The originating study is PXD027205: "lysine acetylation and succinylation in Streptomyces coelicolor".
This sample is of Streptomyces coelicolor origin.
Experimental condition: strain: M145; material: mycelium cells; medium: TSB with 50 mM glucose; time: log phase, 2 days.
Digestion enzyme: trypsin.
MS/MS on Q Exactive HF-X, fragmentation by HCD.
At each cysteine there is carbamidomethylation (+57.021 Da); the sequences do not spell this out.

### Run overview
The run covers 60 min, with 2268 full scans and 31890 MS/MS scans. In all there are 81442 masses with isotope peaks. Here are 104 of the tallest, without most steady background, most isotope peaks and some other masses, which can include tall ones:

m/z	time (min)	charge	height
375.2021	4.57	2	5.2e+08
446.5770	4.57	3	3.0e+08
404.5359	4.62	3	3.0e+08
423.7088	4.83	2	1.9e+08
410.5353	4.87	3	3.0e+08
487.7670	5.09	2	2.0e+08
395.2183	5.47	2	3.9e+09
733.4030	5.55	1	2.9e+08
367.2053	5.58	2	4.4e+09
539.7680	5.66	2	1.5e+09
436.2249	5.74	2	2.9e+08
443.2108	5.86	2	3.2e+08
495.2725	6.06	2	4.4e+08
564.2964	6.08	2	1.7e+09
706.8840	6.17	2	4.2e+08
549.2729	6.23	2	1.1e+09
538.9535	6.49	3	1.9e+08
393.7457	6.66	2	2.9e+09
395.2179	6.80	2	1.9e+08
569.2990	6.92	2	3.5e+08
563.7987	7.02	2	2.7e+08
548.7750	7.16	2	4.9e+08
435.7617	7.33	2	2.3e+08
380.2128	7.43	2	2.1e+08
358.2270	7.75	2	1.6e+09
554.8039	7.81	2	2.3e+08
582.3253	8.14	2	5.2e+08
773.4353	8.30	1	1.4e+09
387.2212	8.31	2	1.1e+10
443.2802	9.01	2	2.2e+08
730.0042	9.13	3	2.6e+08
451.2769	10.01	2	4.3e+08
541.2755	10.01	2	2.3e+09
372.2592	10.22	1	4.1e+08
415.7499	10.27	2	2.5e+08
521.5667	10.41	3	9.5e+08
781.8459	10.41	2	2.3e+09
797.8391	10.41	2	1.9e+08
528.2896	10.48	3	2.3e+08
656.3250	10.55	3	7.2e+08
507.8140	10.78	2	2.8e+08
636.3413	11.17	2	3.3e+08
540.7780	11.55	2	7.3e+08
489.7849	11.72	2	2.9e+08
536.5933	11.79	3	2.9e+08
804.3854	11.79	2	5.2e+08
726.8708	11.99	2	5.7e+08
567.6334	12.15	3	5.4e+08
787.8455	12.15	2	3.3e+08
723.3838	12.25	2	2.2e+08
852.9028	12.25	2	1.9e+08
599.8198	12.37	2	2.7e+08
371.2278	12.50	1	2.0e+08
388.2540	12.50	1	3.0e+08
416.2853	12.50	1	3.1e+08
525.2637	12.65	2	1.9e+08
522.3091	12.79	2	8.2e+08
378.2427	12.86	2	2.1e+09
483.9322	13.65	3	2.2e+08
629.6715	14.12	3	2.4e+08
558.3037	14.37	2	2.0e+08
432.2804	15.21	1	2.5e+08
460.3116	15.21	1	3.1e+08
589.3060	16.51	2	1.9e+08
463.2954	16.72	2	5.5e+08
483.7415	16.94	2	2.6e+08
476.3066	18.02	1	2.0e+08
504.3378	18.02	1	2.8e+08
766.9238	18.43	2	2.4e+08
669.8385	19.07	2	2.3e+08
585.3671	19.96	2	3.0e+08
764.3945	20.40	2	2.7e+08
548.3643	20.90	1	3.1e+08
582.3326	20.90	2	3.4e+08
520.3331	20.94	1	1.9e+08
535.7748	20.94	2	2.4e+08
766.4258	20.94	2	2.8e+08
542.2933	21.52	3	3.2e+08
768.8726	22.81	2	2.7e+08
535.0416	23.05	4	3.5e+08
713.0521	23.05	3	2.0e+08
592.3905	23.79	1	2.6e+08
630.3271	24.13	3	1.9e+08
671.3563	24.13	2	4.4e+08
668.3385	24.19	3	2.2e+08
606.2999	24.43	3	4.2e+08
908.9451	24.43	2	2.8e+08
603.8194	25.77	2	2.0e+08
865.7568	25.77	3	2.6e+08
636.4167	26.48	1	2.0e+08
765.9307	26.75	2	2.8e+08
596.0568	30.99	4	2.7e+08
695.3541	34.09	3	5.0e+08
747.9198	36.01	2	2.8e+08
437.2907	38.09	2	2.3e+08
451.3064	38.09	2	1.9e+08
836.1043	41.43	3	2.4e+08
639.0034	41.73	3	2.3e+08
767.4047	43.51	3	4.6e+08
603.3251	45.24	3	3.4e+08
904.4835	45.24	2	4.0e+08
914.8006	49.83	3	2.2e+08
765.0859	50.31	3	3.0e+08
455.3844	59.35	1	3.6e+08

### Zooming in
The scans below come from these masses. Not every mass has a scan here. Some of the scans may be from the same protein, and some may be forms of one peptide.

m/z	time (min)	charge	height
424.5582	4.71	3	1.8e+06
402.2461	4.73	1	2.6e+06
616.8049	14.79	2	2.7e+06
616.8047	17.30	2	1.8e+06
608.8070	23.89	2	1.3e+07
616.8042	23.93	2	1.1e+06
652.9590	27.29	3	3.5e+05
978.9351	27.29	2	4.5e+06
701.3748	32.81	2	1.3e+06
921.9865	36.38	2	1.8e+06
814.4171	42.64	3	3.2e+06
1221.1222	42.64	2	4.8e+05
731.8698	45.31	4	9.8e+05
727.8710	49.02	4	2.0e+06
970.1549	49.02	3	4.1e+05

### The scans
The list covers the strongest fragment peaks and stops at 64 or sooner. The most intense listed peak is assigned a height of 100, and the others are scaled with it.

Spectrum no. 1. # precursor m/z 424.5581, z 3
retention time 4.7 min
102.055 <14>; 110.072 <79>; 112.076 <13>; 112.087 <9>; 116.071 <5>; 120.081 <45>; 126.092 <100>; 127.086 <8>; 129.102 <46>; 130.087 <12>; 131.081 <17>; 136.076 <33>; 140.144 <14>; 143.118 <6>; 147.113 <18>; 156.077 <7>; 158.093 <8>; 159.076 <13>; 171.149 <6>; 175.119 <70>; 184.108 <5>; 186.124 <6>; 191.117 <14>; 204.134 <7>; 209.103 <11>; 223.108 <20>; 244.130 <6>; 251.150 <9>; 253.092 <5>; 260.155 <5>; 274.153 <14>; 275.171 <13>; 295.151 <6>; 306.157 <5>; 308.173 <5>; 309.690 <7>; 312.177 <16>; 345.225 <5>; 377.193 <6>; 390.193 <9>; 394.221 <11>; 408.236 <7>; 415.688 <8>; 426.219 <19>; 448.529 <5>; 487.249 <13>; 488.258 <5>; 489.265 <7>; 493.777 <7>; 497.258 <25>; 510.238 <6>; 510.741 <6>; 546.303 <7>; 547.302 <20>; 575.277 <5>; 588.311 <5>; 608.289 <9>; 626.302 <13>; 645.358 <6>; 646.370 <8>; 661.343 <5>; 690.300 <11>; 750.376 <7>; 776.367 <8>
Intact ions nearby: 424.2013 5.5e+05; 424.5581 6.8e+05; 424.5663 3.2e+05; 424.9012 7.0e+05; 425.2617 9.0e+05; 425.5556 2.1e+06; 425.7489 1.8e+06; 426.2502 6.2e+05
Top candidate: PAHAK(+42.01)VEAGGHR - 0.99
Peaks accounted for:
175.119 → y1+
312.177 → y2+
426.219 → y4+
497.258 → y5+
626.302 → y6+
306.157 → b3+
377.193 → b4+
547.302 → b5+
274.153 → b5++
646.370 → b6+
158.093 → y1-NH3+
295.151 → y2-NH3+
608.289 → y6-H2O+
102.055 → E immonium
110.072 → H immonium
112.087 → R-NH3 immonium
126.092 → K(ac)-NH3 immonium
143.118 → K(ac) immonium

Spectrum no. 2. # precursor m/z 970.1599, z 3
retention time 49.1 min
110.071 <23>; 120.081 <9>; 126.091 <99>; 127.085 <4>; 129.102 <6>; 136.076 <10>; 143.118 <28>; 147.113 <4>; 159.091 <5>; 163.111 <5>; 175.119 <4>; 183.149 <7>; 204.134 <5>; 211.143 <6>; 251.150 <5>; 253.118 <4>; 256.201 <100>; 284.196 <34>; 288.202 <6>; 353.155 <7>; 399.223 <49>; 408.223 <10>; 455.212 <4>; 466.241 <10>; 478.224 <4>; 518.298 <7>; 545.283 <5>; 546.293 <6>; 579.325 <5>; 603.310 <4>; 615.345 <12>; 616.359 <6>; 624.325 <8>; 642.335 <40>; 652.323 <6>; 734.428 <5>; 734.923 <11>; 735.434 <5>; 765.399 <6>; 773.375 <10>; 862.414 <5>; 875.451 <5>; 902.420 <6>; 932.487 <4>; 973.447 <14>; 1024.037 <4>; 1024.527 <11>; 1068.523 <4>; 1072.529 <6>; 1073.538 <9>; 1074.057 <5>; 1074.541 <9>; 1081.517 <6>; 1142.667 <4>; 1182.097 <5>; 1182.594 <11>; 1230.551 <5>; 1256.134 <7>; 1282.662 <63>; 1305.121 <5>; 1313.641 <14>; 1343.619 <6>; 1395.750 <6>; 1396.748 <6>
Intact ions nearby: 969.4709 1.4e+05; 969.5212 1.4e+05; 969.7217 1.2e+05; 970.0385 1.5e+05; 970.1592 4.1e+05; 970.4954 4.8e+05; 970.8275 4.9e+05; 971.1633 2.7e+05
Top candidate: K(+42.01)LDFGCVWINTHIPLVAEMPHGGFK - 0.99
Peaks accounted for:
147.113 → y1+
408.223 → y4+
545.283 → y5+
642.335 → y6+
773.375 → y7+
902.420 → y8+
973.447 → y9+
1072.529 → y10+
1282.662 → y12+
1395.750 → y13+
1024.037 → y18++
1182.097 → y21++
284.196 → b2+
399.223 → b3+
546.293 → b4+
603.310 → b5+
862.414 → b7+
1182.594 → b20++
129.102 → y1-H2O+
478.224 → y9-H2O++
143.118 → a1+
256.201 → a2+
518.298 → a4+
183.149 → internal-IP-CO
211.143 → internal-IP
251.150 → internal-HI
353.155 → internal-NTH
466.241 → internal-INTH
110.071 → H immonium
120.081 → F immonium
126.091 → K(ac)-NH3 immonium
159.091 → W immonium
1073.538 → y10+ isotope
1074.541 → y10+ 2nd isotope
1396.748 → y13+ isotope

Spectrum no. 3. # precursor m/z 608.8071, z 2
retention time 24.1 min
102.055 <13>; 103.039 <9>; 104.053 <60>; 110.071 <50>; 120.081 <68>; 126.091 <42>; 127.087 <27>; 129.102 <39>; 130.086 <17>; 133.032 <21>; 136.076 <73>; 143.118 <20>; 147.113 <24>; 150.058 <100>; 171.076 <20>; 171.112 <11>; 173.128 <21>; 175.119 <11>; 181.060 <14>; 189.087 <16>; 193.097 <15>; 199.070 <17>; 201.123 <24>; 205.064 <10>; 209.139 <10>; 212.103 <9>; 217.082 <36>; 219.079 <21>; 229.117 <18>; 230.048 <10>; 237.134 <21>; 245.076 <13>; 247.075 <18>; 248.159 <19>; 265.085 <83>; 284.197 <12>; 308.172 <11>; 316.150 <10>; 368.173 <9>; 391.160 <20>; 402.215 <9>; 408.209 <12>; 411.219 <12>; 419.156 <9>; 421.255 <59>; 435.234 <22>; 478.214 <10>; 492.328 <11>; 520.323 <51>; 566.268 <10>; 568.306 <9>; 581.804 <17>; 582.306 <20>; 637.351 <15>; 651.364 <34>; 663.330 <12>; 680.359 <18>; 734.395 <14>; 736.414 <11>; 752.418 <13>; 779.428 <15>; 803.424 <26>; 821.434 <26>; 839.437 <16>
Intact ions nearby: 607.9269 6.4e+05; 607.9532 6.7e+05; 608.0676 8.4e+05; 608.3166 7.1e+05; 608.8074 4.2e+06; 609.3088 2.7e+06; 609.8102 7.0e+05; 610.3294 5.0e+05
Top candidate: IK(+42.01)HVMTSLDM - 0.99
Peaks accounted for:
150.058 → y1+
265.085 → y2+
284.197 → b2+
421.255 → b3+
520.323 → b4+
651.364 → b5+
752.418 → b6+
839.437 → b7+
247.075 → y2-H2O+
734.395 → b6-H2O+
821.434 → b7-H2O+
411.219 → b7-H2O++
492.328 → a4+
316.150 → internal-SLD
368.173 → internal-HVM
104.053 → M immonium
110.071 → H immonium
126.091 → K(ac)-NH3 immonium
143.118 → K(ac) immonium

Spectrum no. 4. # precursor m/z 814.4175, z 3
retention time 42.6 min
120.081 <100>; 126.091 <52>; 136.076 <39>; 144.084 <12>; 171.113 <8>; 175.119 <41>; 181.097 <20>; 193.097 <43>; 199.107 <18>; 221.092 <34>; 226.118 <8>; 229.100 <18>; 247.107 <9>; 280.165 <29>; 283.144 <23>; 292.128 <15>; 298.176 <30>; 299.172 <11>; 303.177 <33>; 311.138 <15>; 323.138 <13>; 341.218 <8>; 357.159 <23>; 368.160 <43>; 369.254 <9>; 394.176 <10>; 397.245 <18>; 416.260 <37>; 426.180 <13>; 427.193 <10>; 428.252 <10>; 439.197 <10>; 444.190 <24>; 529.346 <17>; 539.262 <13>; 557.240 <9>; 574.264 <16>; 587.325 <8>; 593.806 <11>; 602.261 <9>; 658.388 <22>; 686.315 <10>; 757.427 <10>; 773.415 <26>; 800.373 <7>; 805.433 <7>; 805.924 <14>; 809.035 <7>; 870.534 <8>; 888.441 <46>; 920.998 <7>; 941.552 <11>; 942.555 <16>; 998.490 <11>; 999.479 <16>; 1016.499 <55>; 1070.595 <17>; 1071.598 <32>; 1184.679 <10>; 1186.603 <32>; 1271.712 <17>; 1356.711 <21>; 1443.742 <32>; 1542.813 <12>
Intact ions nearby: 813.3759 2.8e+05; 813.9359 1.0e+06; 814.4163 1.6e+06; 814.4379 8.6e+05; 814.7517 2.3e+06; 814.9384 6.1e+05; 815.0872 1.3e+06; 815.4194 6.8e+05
Top candidate: GYFYAPTVVSGLK(+42.01)QDDEIIQR - 0.99
Peaks accounted for:
175.119 → y1+
303.177 → y2+
416.260 → y3+
529.346 → y4+
658.388 → y5+
773.415 → y6+
888.441 → y7+
1016.499 → y8+
1186.603 → y9+
593.806 → y9++
1356.711 → y11+
1443.742 → y12+
1542.813 → y13+
221.092 → b2+
368.160 → b3+
602.261 → b5+
998.490 → b9+
999.479 → y8-NH3+
193.097 → a2+
574.264 → a5+
171.113 → internal-GL
181.097 → internal-PT-H2O
199.107 → internal-PT
280.165 → internal-PTV-H2O
283.144 → internal-YF-CO
298.176 → internal-PTV
299.172 → internal-K(+42.01)Q
311.138 → internal-YF
341.218 → internal-GLK(+42.01)
397.245 → internal-PTVV
428.252 → internal-SGLK(+42.01)
120.081 → F immonium
126.091 → K(ac)-NH3 immonium
136.076 → Y immonium

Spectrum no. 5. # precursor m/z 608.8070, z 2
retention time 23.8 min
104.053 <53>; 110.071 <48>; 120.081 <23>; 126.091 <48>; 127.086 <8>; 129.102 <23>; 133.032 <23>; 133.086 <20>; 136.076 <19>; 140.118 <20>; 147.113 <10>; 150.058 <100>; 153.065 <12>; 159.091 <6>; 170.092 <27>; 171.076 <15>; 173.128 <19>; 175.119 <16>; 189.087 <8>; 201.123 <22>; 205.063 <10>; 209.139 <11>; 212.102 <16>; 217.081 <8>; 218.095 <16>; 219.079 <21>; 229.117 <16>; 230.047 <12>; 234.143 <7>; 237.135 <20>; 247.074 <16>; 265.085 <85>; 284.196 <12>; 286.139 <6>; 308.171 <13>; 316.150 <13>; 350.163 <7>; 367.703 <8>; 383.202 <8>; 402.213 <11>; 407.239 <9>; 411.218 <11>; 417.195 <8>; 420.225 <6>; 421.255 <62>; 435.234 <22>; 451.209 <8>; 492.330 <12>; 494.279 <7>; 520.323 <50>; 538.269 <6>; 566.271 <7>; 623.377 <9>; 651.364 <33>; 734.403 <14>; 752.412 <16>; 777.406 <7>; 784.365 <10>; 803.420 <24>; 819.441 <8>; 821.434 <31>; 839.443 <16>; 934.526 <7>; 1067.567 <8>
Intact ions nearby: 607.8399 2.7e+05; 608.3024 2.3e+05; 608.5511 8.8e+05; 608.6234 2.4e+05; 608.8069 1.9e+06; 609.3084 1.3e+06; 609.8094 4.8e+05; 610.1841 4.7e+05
The same precursor as scan 3 and at about the same time. The peaks in common include scan 3's b2+, b3+, b4+, b5+, b6+, b7+, y1+ and y2+.
Top candidate: IK(+42.01)HVMTSLDM - 0.99
Peaks accounted for:
150.058 → y1+
265.085 → y2+
284.196 → b2+
421.255 → b3+
520.323 → b4+
651.364 → b5+
752.412 → b6+
839.443 → b7+
420.225 → b7++
247.074 → y2-H2O+
734.403 → b6-H2O+
367.703 → b6-H2O++
821.434 → b7-H2O+
411.218 → b7-H2O++
492.330 → a4+
171.076 → internal-TS-H2O
173.128 → internal-SL-CO
189.087 → internal-TS
201.123 → internal-SL
209.139 → internal-HV-CO
229.117 → internal-LD
237.135 → internal-HV
308.171 → internal-K(+42.01)H
316.150 → internal-SLD
407.239 → internal-K(+42.01)HV
417.195 → internal-TSLD
104.053 → M immonium
110.071 → H immonium
126.091 → K(ac)-NH3 immonium

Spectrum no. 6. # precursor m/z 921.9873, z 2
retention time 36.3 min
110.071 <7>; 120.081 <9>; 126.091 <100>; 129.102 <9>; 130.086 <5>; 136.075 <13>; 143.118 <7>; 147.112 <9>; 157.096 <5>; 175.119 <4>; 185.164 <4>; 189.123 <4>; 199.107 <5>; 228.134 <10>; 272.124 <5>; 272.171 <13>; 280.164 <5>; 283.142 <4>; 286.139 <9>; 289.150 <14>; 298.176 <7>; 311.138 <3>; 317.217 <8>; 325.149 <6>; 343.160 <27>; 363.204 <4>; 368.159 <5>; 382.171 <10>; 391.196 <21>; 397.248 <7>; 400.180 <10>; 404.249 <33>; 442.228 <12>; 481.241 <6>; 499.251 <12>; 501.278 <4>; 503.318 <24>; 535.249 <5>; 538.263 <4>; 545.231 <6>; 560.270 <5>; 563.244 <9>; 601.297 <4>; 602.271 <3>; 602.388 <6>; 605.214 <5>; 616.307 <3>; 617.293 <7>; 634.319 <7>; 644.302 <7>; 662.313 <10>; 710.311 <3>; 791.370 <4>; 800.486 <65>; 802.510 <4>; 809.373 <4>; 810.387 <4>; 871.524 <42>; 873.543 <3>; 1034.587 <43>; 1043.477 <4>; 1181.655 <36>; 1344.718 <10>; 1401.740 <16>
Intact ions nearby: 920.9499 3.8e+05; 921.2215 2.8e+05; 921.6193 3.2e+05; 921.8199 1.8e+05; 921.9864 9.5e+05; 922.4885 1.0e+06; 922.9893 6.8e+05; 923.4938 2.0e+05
Top candidate: VGDK(+42.01)GYFYAPTVVSGLK - 0.99
Peaks accounted for:
147.112 → y1+
317.217 → y3+
404.249 → y4+
503.318 → y5+
602.388 → y6+
800.486 → y8+
871.524 → y9+
1034.587 → y10+
1181.655 → y11+
1344.718 → y12+
1401.740 → y13+
157.096 → b2+
272.124 → b3+
442.228 → b4+
499.251 → b5+
662.313 → b6+
1043.477 → b9+
130.086 → y1-NH3+
481.241 → b5-H2O+
644.302 → b6-H2O+
791.370 → b7-H2O+
129.102 → a2+
634.319 → a6+
199.107 → internal-PT
228.134 → internal-K(+42.01)G
280.164 → internal-PTV-H2O
283.142 → internal-YF-CO
286.139 → internal-DK(+42.01)
298.176 → internal-PTV
311.138 → internal-YF
343.160 → internal-GDK(+42.01)
368.159 → internal-GYF
391.196 → internal-K(+42.01)GY
400.180 → internal-GDK(+42.01)G
538.263 → internal-K(+42.01)GYF
120.081 → F immonium
126.091 → K(ac)-NH3 immonium
136.075 → Y immonium
143.118 → K(ac) immonium

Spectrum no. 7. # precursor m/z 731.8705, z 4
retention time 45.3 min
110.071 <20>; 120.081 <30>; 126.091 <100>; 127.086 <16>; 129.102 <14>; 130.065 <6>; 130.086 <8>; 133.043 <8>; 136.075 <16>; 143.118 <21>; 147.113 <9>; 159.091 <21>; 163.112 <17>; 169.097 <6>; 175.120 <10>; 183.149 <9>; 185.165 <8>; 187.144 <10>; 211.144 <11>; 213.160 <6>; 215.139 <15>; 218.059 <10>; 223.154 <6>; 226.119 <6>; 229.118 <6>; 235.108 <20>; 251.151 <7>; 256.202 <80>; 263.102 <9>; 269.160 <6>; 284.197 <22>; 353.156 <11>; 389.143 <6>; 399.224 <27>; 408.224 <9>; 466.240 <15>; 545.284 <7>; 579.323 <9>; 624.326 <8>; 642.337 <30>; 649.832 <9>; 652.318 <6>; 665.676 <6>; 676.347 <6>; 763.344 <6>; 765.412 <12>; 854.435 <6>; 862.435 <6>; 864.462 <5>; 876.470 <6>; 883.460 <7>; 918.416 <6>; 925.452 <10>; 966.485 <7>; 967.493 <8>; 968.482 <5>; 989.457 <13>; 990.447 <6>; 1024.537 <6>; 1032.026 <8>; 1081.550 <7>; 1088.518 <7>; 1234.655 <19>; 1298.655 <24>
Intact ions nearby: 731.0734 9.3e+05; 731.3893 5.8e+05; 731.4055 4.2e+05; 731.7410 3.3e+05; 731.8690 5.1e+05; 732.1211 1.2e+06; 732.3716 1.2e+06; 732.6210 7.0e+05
Against scan 2, the neutral mass is about 16.00 Da heavier. Shared peaks include that scan's b2+, b3+, y1+, y4+, y5+ and y6+. Shifted by that mass, divided by the ion's charge: that scan's y8+ to 918.416, y9+ to 989.457, y10+ to 1088.518, y12+ to 1298.655, y18++ to 1032.026.
Top candidate: K(+42.01)LDFGCVWINTHIPLVAEM(+15.99)PHGGFK - 0.99
Peaks accounted for:
147.113 → y1+
408.224 → y4+
545.284 → y5+
642.337 → y6+
918.416 → y8+
989.457 → y9+
1088.518 → y10+
1298.655 → y12+
649.832 → y12++
1032.026 → y18++
284.197 → b2+
399.224 → b3+
763.344 → b6+
862.435 → b14++
129.102 → y1-H2O+
130.086 → y1-NH3+
925.452 → y9-CH4SO+
1234.655 → y12-CH4SO+
143.118 → a1+
256.202 → a2+
183.149 → internal-IP-CO
185.165 → internal-LV-CO
211.144 → internal-IP
213.160 → internal-LV
218.059 → internal-GC
223.154 → internal-HI-CO
229.118 → internal-LD
235.108 → internal-DF-CO
251.151 → internal-HI
263.102 → internal-DF
353.156 → internal-NTH
466.240 → internal-INTH
110.071 → H immonium
120.081 → F immonium
126.091 → K(ac)-NH3 immonium
133.043 → C(cam) immonium
159.091 → W immonium

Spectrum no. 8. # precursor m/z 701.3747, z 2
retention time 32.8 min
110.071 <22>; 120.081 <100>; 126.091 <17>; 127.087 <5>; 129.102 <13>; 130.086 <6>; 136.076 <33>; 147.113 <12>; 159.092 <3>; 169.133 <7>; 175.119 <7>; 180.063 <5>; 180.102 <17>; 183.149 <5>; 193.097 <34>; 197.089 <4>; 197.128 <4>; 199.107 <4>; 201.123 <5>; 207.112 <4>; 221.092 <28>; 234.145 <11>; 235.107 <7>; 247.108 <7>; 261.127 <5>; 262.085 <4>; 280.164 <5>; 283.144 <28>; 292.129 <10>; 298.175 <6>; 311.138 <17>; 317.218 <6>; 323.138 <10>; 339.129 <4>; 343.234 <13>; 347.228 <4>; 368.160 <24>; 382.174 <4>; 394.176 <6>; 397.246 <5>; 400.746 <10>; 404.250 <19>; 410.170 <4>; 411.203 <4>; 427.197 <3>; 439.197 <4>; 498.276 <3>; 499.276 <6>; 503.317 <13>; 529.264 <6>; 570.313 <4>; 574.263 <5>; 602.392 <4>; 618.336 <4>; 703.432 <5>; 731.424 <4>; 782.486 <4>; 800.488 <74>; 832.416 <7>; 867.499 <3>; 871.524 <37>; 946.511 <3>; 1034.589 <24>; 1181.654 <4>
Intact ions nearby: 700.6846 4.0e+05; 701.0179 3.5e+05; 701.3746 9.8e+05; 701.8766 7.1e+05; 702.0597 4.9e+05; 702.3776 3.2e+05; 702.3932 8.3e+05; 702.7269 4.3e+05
Compared with scan 6, the neutral mass is about 441.23 Da lighter. Shared peaks include that scan's y3+, y4+, y5+, y6+, y8+, y9+, y10+ and y11+. Moved by the same mass: that scan's b6+ to 221.092 (b2+ here).
Top candidate: GYFYAPTVVSGLK - 0.99
Peaks accounted for:
147.113 → y1+
317.218 → y3+
404.250 → y4+
503.317 → y5+
602.392 → y6+
703.432 → y7+
800.488 → y8+
400.746 → y8++
871.524 → y9+
1034.589 → y10+
1181.654 → y11+
221.092 → b2+
368.160 → b3+
129.102 → y1-H2O+
130.086 → y1-NH3+
193.097 → a2+
199.107 → internal-PT
201.123 → internal-TV
207.112 → internal-YA-CO
235.107 → internal-YA
280.164 → internal-PTV-H2O
283.144 → internal-YF-CO
298.175 → internal-PTV
311.138 → internal-YF
382.174 → internal-FYA
397.246 → internal-PTVV
120.081 → F immonium
136.076 → Y immonium

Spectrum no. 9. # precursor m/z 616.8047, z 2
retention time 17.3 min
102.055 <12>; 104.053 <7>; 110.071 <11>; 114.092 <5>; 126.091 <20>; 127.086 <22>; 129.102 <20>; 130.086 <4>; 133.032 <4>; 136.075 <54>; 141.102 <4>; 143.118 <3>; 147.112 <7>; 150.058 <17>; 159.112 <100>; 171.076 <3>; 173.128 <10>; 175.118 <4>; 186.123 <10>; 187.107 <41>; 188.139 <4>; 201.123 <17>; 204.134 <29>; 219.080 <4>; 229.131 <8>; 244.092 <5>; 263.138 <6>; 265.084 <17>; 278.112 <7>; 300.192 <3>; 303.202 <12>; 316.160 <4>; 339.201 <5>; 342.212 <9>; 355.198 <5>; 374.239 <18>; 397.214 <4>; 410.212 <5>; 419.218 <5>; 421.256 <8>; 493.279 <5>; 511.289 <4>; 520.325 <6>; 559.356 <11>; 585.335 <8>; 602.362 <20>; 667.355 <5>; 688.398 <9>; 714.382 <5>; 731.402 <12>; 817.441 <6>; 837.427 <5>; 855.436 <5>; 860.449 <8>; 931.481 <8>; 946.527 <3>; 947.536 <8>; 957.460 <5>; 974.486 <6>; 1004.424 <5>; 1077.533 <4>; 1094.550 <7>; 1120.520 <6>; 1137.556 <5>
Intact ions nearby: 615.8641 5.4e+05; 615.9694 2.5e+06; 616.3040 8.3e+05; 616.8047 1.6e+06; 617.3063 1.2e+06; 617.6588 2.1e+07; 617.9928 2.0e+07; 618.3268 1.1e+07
Relative to scan 3, this peptide measures about 16.00 Da heavier. The peaks in common include scan 3's b3+, b4+, y1+ and y2+. Moved by the same mass: that scan's b5+ to 667.355, b7+ to 855.436.
Top candidate: IK(+42.01)HVM(+15.99)TSLDM - 0.90
Peaks accounted for:
150.058 → y1+
265.084 → y2+
421.256 → b3+
520.325 → b4+
667.355 → b5+
855.436 → b7+
837.427 → b7-H2O+
419.218 → b7-H2O++
104.053 → M immonium
110.071 → H immonium
126.091 → K(ac)-NH3 immonium
143.118 → K(ac) immonium

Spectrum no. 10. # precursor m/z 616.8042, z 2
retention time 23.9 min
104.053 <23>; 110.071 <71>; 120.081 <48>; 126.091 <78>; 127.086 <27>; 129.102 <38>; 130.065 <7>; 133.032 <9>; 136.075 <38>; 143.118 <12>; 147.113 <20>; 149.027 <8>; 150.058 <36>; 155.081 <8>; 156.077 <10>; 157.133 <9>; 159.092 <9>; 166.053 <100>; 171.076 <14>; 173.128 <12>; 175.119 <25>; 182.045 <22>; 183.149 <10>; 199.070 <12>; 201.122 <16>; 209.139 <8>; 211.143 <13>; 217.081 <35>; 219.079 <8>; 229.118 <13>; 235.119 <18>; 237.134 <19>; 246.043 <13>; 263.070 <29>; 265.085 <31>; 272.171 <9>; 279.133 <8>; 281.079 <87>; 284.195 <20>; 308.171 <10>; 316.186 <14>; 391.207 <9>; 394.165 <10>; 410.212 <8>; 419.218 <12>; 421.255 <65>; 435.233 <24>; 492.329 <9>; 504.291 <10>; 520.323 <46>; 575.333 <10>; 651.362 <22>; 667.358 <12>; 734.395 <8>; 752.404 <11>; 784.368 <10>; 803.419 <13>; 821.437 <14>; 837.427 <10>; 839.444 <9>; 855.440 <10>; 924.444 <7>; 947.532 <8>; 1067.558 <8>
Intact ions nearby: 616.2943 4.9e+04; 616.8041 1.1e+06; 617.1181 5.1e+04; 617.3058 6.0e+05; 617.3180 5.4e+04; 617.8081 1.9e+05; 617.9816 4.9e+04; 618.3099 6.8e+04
Relative to scan 3, the neutral mass is about 15.99 Da heavier. The peaks in common include that scan's b2+, b3+, b4+, b5+, b6+ and b7+. Shifted by that mass: scan 3's y1+ to 166.053, y2+ to 281.079.
Top candidate: IK(+42.01)HVMTSLDM(+15.99) - 0.99
Peaks accounted for:
166.053 → y1+
281.079 → y2+
394.165 → y3+
284.195 → b2+
421.255 → b3+
520.323 → b4+
651.362 → b5+
752.404 → b6+
839.444 → b7+
1067.558 → b9+
217.081 → y2-CH4SO+
263.070 → y2-H2O+
734.395 → b6-H2O+
821.437 → b7-H2O+
492.329 → a4+
104.053 → M immonium
110.071 → H immonium
126.091 → K(ac)-NH3 immonium
143.118 → K(ac) immonium

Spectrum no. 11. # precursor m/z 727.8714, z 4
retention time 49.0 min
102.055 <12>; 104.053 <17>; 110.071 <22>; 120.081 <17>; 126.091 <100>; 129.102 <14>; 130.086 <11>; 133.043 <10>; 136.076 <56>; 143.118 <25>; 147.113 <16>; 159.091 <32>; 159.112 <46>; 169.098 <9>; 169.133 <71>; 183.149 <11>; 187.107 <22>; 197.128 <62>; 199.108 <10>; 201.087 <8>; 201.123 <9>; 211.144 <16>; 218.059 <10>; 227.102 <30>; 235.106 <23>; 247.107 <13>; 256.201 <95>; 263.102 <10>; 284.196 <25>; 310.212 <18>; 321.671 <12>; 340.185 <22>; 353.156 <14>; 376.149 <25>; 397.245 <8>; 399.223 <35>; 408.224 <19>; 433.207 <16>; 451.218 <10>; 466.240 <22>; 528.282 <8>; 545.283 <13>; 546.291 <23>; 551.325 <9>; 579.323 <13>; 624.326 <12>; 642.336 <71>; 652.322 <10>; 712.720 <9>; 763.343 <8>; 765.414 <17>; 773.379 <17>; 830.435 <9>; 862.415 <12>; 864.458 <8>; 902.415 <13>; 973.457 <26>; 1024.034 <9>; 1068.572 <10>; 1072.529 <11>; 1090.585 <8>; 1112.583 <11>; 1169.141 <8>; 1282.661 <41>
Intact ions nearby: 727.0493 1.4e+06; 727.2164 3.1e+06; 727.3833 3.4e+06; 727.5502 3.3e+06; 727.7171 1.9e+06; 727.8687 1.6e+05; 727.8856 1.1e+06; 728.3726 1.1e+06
Same neutral mass as scan 2, in a different charge state and at about the same time. The peaks in common include scan 2's y5+, y6+, y7+, y8+, y9+, y10+, y12+ and y18++.
Top candidate: K(+42.01)LDFGCVWINTHIPLVAEMPHGGFK - 0.99
Peaks accounted for:
147.113 → y1+
408.224 → y4+
545.283 → y5+
642.336 → y6+
321.671 → y6++
773.379 → y7+
902.415 → y8+
973.457 → y9+
1072.529 → y10+
1282.661 → y12+
1024.034 → y18++
284.196 → b2+
399.223 → b3+
546.291 → b4+
763.343 → b6+
862.415 → b7+
129.102 → y1-H2O+
130.086 → y1-NH3+
528.282 → b4-H2O+
143.118 → a1+
256.201 → a2+
183.149 → internal-IP-CO
201.087 → internal-AE
211.144 → internal-IP
218.059 → internal-GC
235.106 → internal-DF-CO
263.102 → internal-DF
310.212 → internal-PLV
353.156 → internal-NTH
433.207 → internal-LDFG
466.240 → internal-INTH
102.055 → E immonium
104.053 → M immonium
110.071 → H immonium
120.081 → F immonium
126.091 → K(ac)-NH3 immonium
133.043 → C(cam) immonium
159.091 → W immonium

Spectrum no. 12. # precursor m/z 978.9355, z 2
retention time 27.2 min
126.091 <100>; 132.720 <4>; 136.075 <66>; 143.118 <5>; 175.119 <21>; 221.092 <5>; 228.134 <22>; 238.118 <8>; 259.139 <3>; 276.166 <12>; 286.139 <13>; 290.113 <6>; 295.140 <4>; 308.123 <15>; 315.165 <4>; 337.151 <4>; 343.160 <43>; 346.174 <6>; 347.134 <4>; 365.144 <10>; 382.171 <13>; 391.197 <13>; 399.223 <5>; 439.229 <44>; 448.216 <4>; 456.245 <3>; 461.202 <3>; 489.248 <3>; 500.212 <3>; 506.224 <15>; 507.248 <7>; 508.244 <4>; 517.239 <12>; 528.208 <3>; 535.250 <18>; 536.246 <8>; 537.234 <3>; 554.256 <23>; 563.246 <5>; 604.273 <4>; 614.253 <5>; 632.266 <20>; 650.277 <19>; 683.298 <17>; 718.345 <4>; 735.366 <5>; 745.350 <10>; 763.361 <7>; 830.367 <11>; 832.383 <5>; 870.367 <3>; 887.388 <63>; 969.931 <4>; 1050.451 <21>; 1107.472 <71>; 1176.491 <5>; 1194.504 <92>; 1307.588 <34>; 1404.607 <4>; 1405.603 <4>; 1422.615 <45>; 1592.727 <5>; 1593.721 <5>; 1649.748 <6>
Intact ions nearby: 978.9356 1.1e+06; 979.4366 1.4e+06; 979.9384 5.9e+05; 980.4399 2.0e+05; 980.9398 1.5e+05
Top candidate: SGYGK(+42.01)DLSGYGFEDYTR - 0.99
Peaks accounted for:
175.119 → y1+
276.166 → y2+
439.229 → y3+
554.256 → y4+
683.298 → y5+
830.367 → y6+
887.388 → y7+
1050.451 → y8+
1107.472 → y9+
1194.504 → y10+
1307.588 → y11+
1422.615 → y12+
1592.727 → y13+
1649.748 → y14+
308.123 → b3+
365.144 → b4+
535.250 → b5+
650.277 → b6+
763.361 → b7+
259.139 → y2-NH3+
536.246 → y4-H2O+
537.234 → y4-NH3+
870.367 → y7-NH3+
1176.491 → y10-H2O+
1404.607 → y12-H2O+
290.113 → b3-H2O+
347.134 → b4-H2O+
517.239 → b5-H2O+
632.266 → b6-H2O+
745.350 → b7-H2O+
832.383 → b8-H2O+
337.151 → a4+
735.366 → a7+
969.931 → parent-H2O++
221.092 → internal-GY
228.134 → internal-GK(+42.01)
286.139 → internal-K(+42.01)D
343.160 → internal-GK(+42.01)D
391.197 → internal-YGK(+42.01)
399.223 → internal-K(+42.01)DL
448.216 → internal-GYGK(+42.01)
456.245 → internal-GK(+42.01)DL
506.224 → internal-YGK(+42.01)D
126.091 → K(ac)-NH3 immonium
136.075 → Y immonium
143.118 → K(ac) immonium
1405.603 → y12-H2O+ isotope
1593.721 → y13+ isotope

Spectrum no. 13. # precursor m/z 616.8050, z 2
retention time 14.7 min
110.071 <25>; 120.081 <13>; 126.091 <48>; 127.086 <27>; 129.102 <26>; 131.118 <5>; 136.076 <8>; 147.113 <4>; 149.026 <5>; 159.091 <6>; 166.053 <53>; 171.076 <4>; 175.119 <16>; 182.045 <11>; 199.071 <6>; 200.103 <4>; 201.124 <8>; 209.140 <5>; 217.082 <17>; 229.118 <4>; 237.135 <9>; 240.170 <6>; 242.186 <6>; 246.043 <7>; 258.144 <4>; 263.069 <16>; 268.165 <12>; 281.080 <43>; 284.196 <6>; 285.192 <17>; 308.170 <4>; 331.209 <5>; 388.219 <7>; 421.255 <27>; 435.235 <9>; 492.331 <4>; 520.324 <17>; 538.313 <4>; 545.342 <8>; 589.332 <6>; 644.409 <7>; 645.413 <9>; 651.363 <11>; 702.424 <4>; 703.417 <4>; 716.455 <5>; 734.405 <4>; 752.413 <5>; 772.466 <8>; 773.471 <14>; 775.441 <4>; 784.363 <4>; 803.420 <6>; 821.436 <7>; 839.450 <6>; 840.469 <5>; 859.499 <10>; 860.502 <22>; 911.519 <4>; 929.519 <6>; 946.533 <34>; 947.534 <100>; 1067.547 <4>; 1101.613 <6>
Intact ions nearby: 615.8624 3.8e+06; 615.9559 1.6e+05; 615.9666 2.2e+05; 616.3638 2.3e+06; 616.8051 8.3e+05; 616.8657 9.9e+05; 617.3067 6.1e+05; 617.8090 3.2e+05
The same precursor as scan 10, but 9 min earlier. Shared peaks include scan 10's b3+, b4+, b5+, b6+, b7+, b9+, y1+ and y2+.
Top candidate: IK(+42.01)HVMTSLDM(+15.99) - 0.99
Peaks accounted for:
166.053 → y1+
281.080 → y2+
284.196 → b2+
421.255 → b3+
520.324 → b4+
651.363 → b5+
752.413 → b6+
839.450 → b7+
1067.547 → b9+
217.082 → y2-CH4SO+
263.069 → y2-H2O+
734.405 → b6-H2O+
821.436 → b7-H2O+
492.331 → a4+
110.071 → H immonium
126.091 → K(ac)-NH3 immonium

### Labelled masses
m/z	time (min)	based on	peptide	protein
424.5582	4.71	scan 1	PAHAK(+42.01)VEAGGHR	Aldehyde dehydrogenase (O86742)
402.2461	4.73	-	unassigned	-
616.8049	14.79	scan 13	IK(+42.01)HVMTSLDM(+15.99)	Aldehyde dehydrogenase (O86742)
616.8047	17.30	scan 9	IK(+42.01)HVM(+15.99)TSLDM	Aldehyde dehydrogenase (O86742)
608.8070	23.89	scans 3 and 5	IK(+42.01)HVMTSLDM	Aldehyde dehydrogenase (O86742)
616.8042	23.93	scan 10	IK(+42.01)HVMTSLDM(+15.99)	Aldehyde dehydrogenase (O86742)
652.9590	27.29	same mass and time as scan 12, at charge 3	SGYGK(+42.01)DLSGYGFEDYTR	Aldehyde dehydrogenase (O86742)
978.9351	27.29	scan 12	SGYGK(+42.01)DLSGYGFEDYTR	Aldehyde dehydrogenase (O86742)
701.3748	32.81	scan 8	GYFYAPTVVSGLK	Aldehyde dehydrogenase (O86742)
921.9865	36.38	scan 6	VGDK(+42.01)GYFYAPTVVSGLK	Aldehyde dehydrogenase (O86742)
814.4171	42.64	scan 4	GYFYAPTVVSGLK(+42.01)QDDEIIQR	Aldehyde dehydrogenase (O86742)
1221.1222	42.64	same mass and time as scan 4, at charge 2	GYFYAPTVVSGLK(+42.01)QDDEIIQR	Aldehyde dehydrogenase (O86742)
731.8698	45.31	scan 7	K(+42.01)LDFGCVWINTHIPLVAEM(+15.99)PHGGFK	Aldehyde dehydrogenase (O86742)
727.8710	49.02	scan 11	K(+42.01)LDFGCVWINTHIPLVAEMPHGGFK	Aldehyde dehydrogenase (O86742)
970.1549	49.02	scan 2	K(+42.01)LDFGCVWINTHIPLVAEMPHGGFK	Aldehyde dehydrogenase (O86742)

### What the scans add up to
- Scans 1, 2, 3, 4, 5, 6, 7, 8, 9, 10, 11, 12 and 13: 7 peptides of Aldehyde dehydrogenase (SCO5657, O86742). These scans cover residues 344-380, 427-451 and 453-479 of its 479 residues.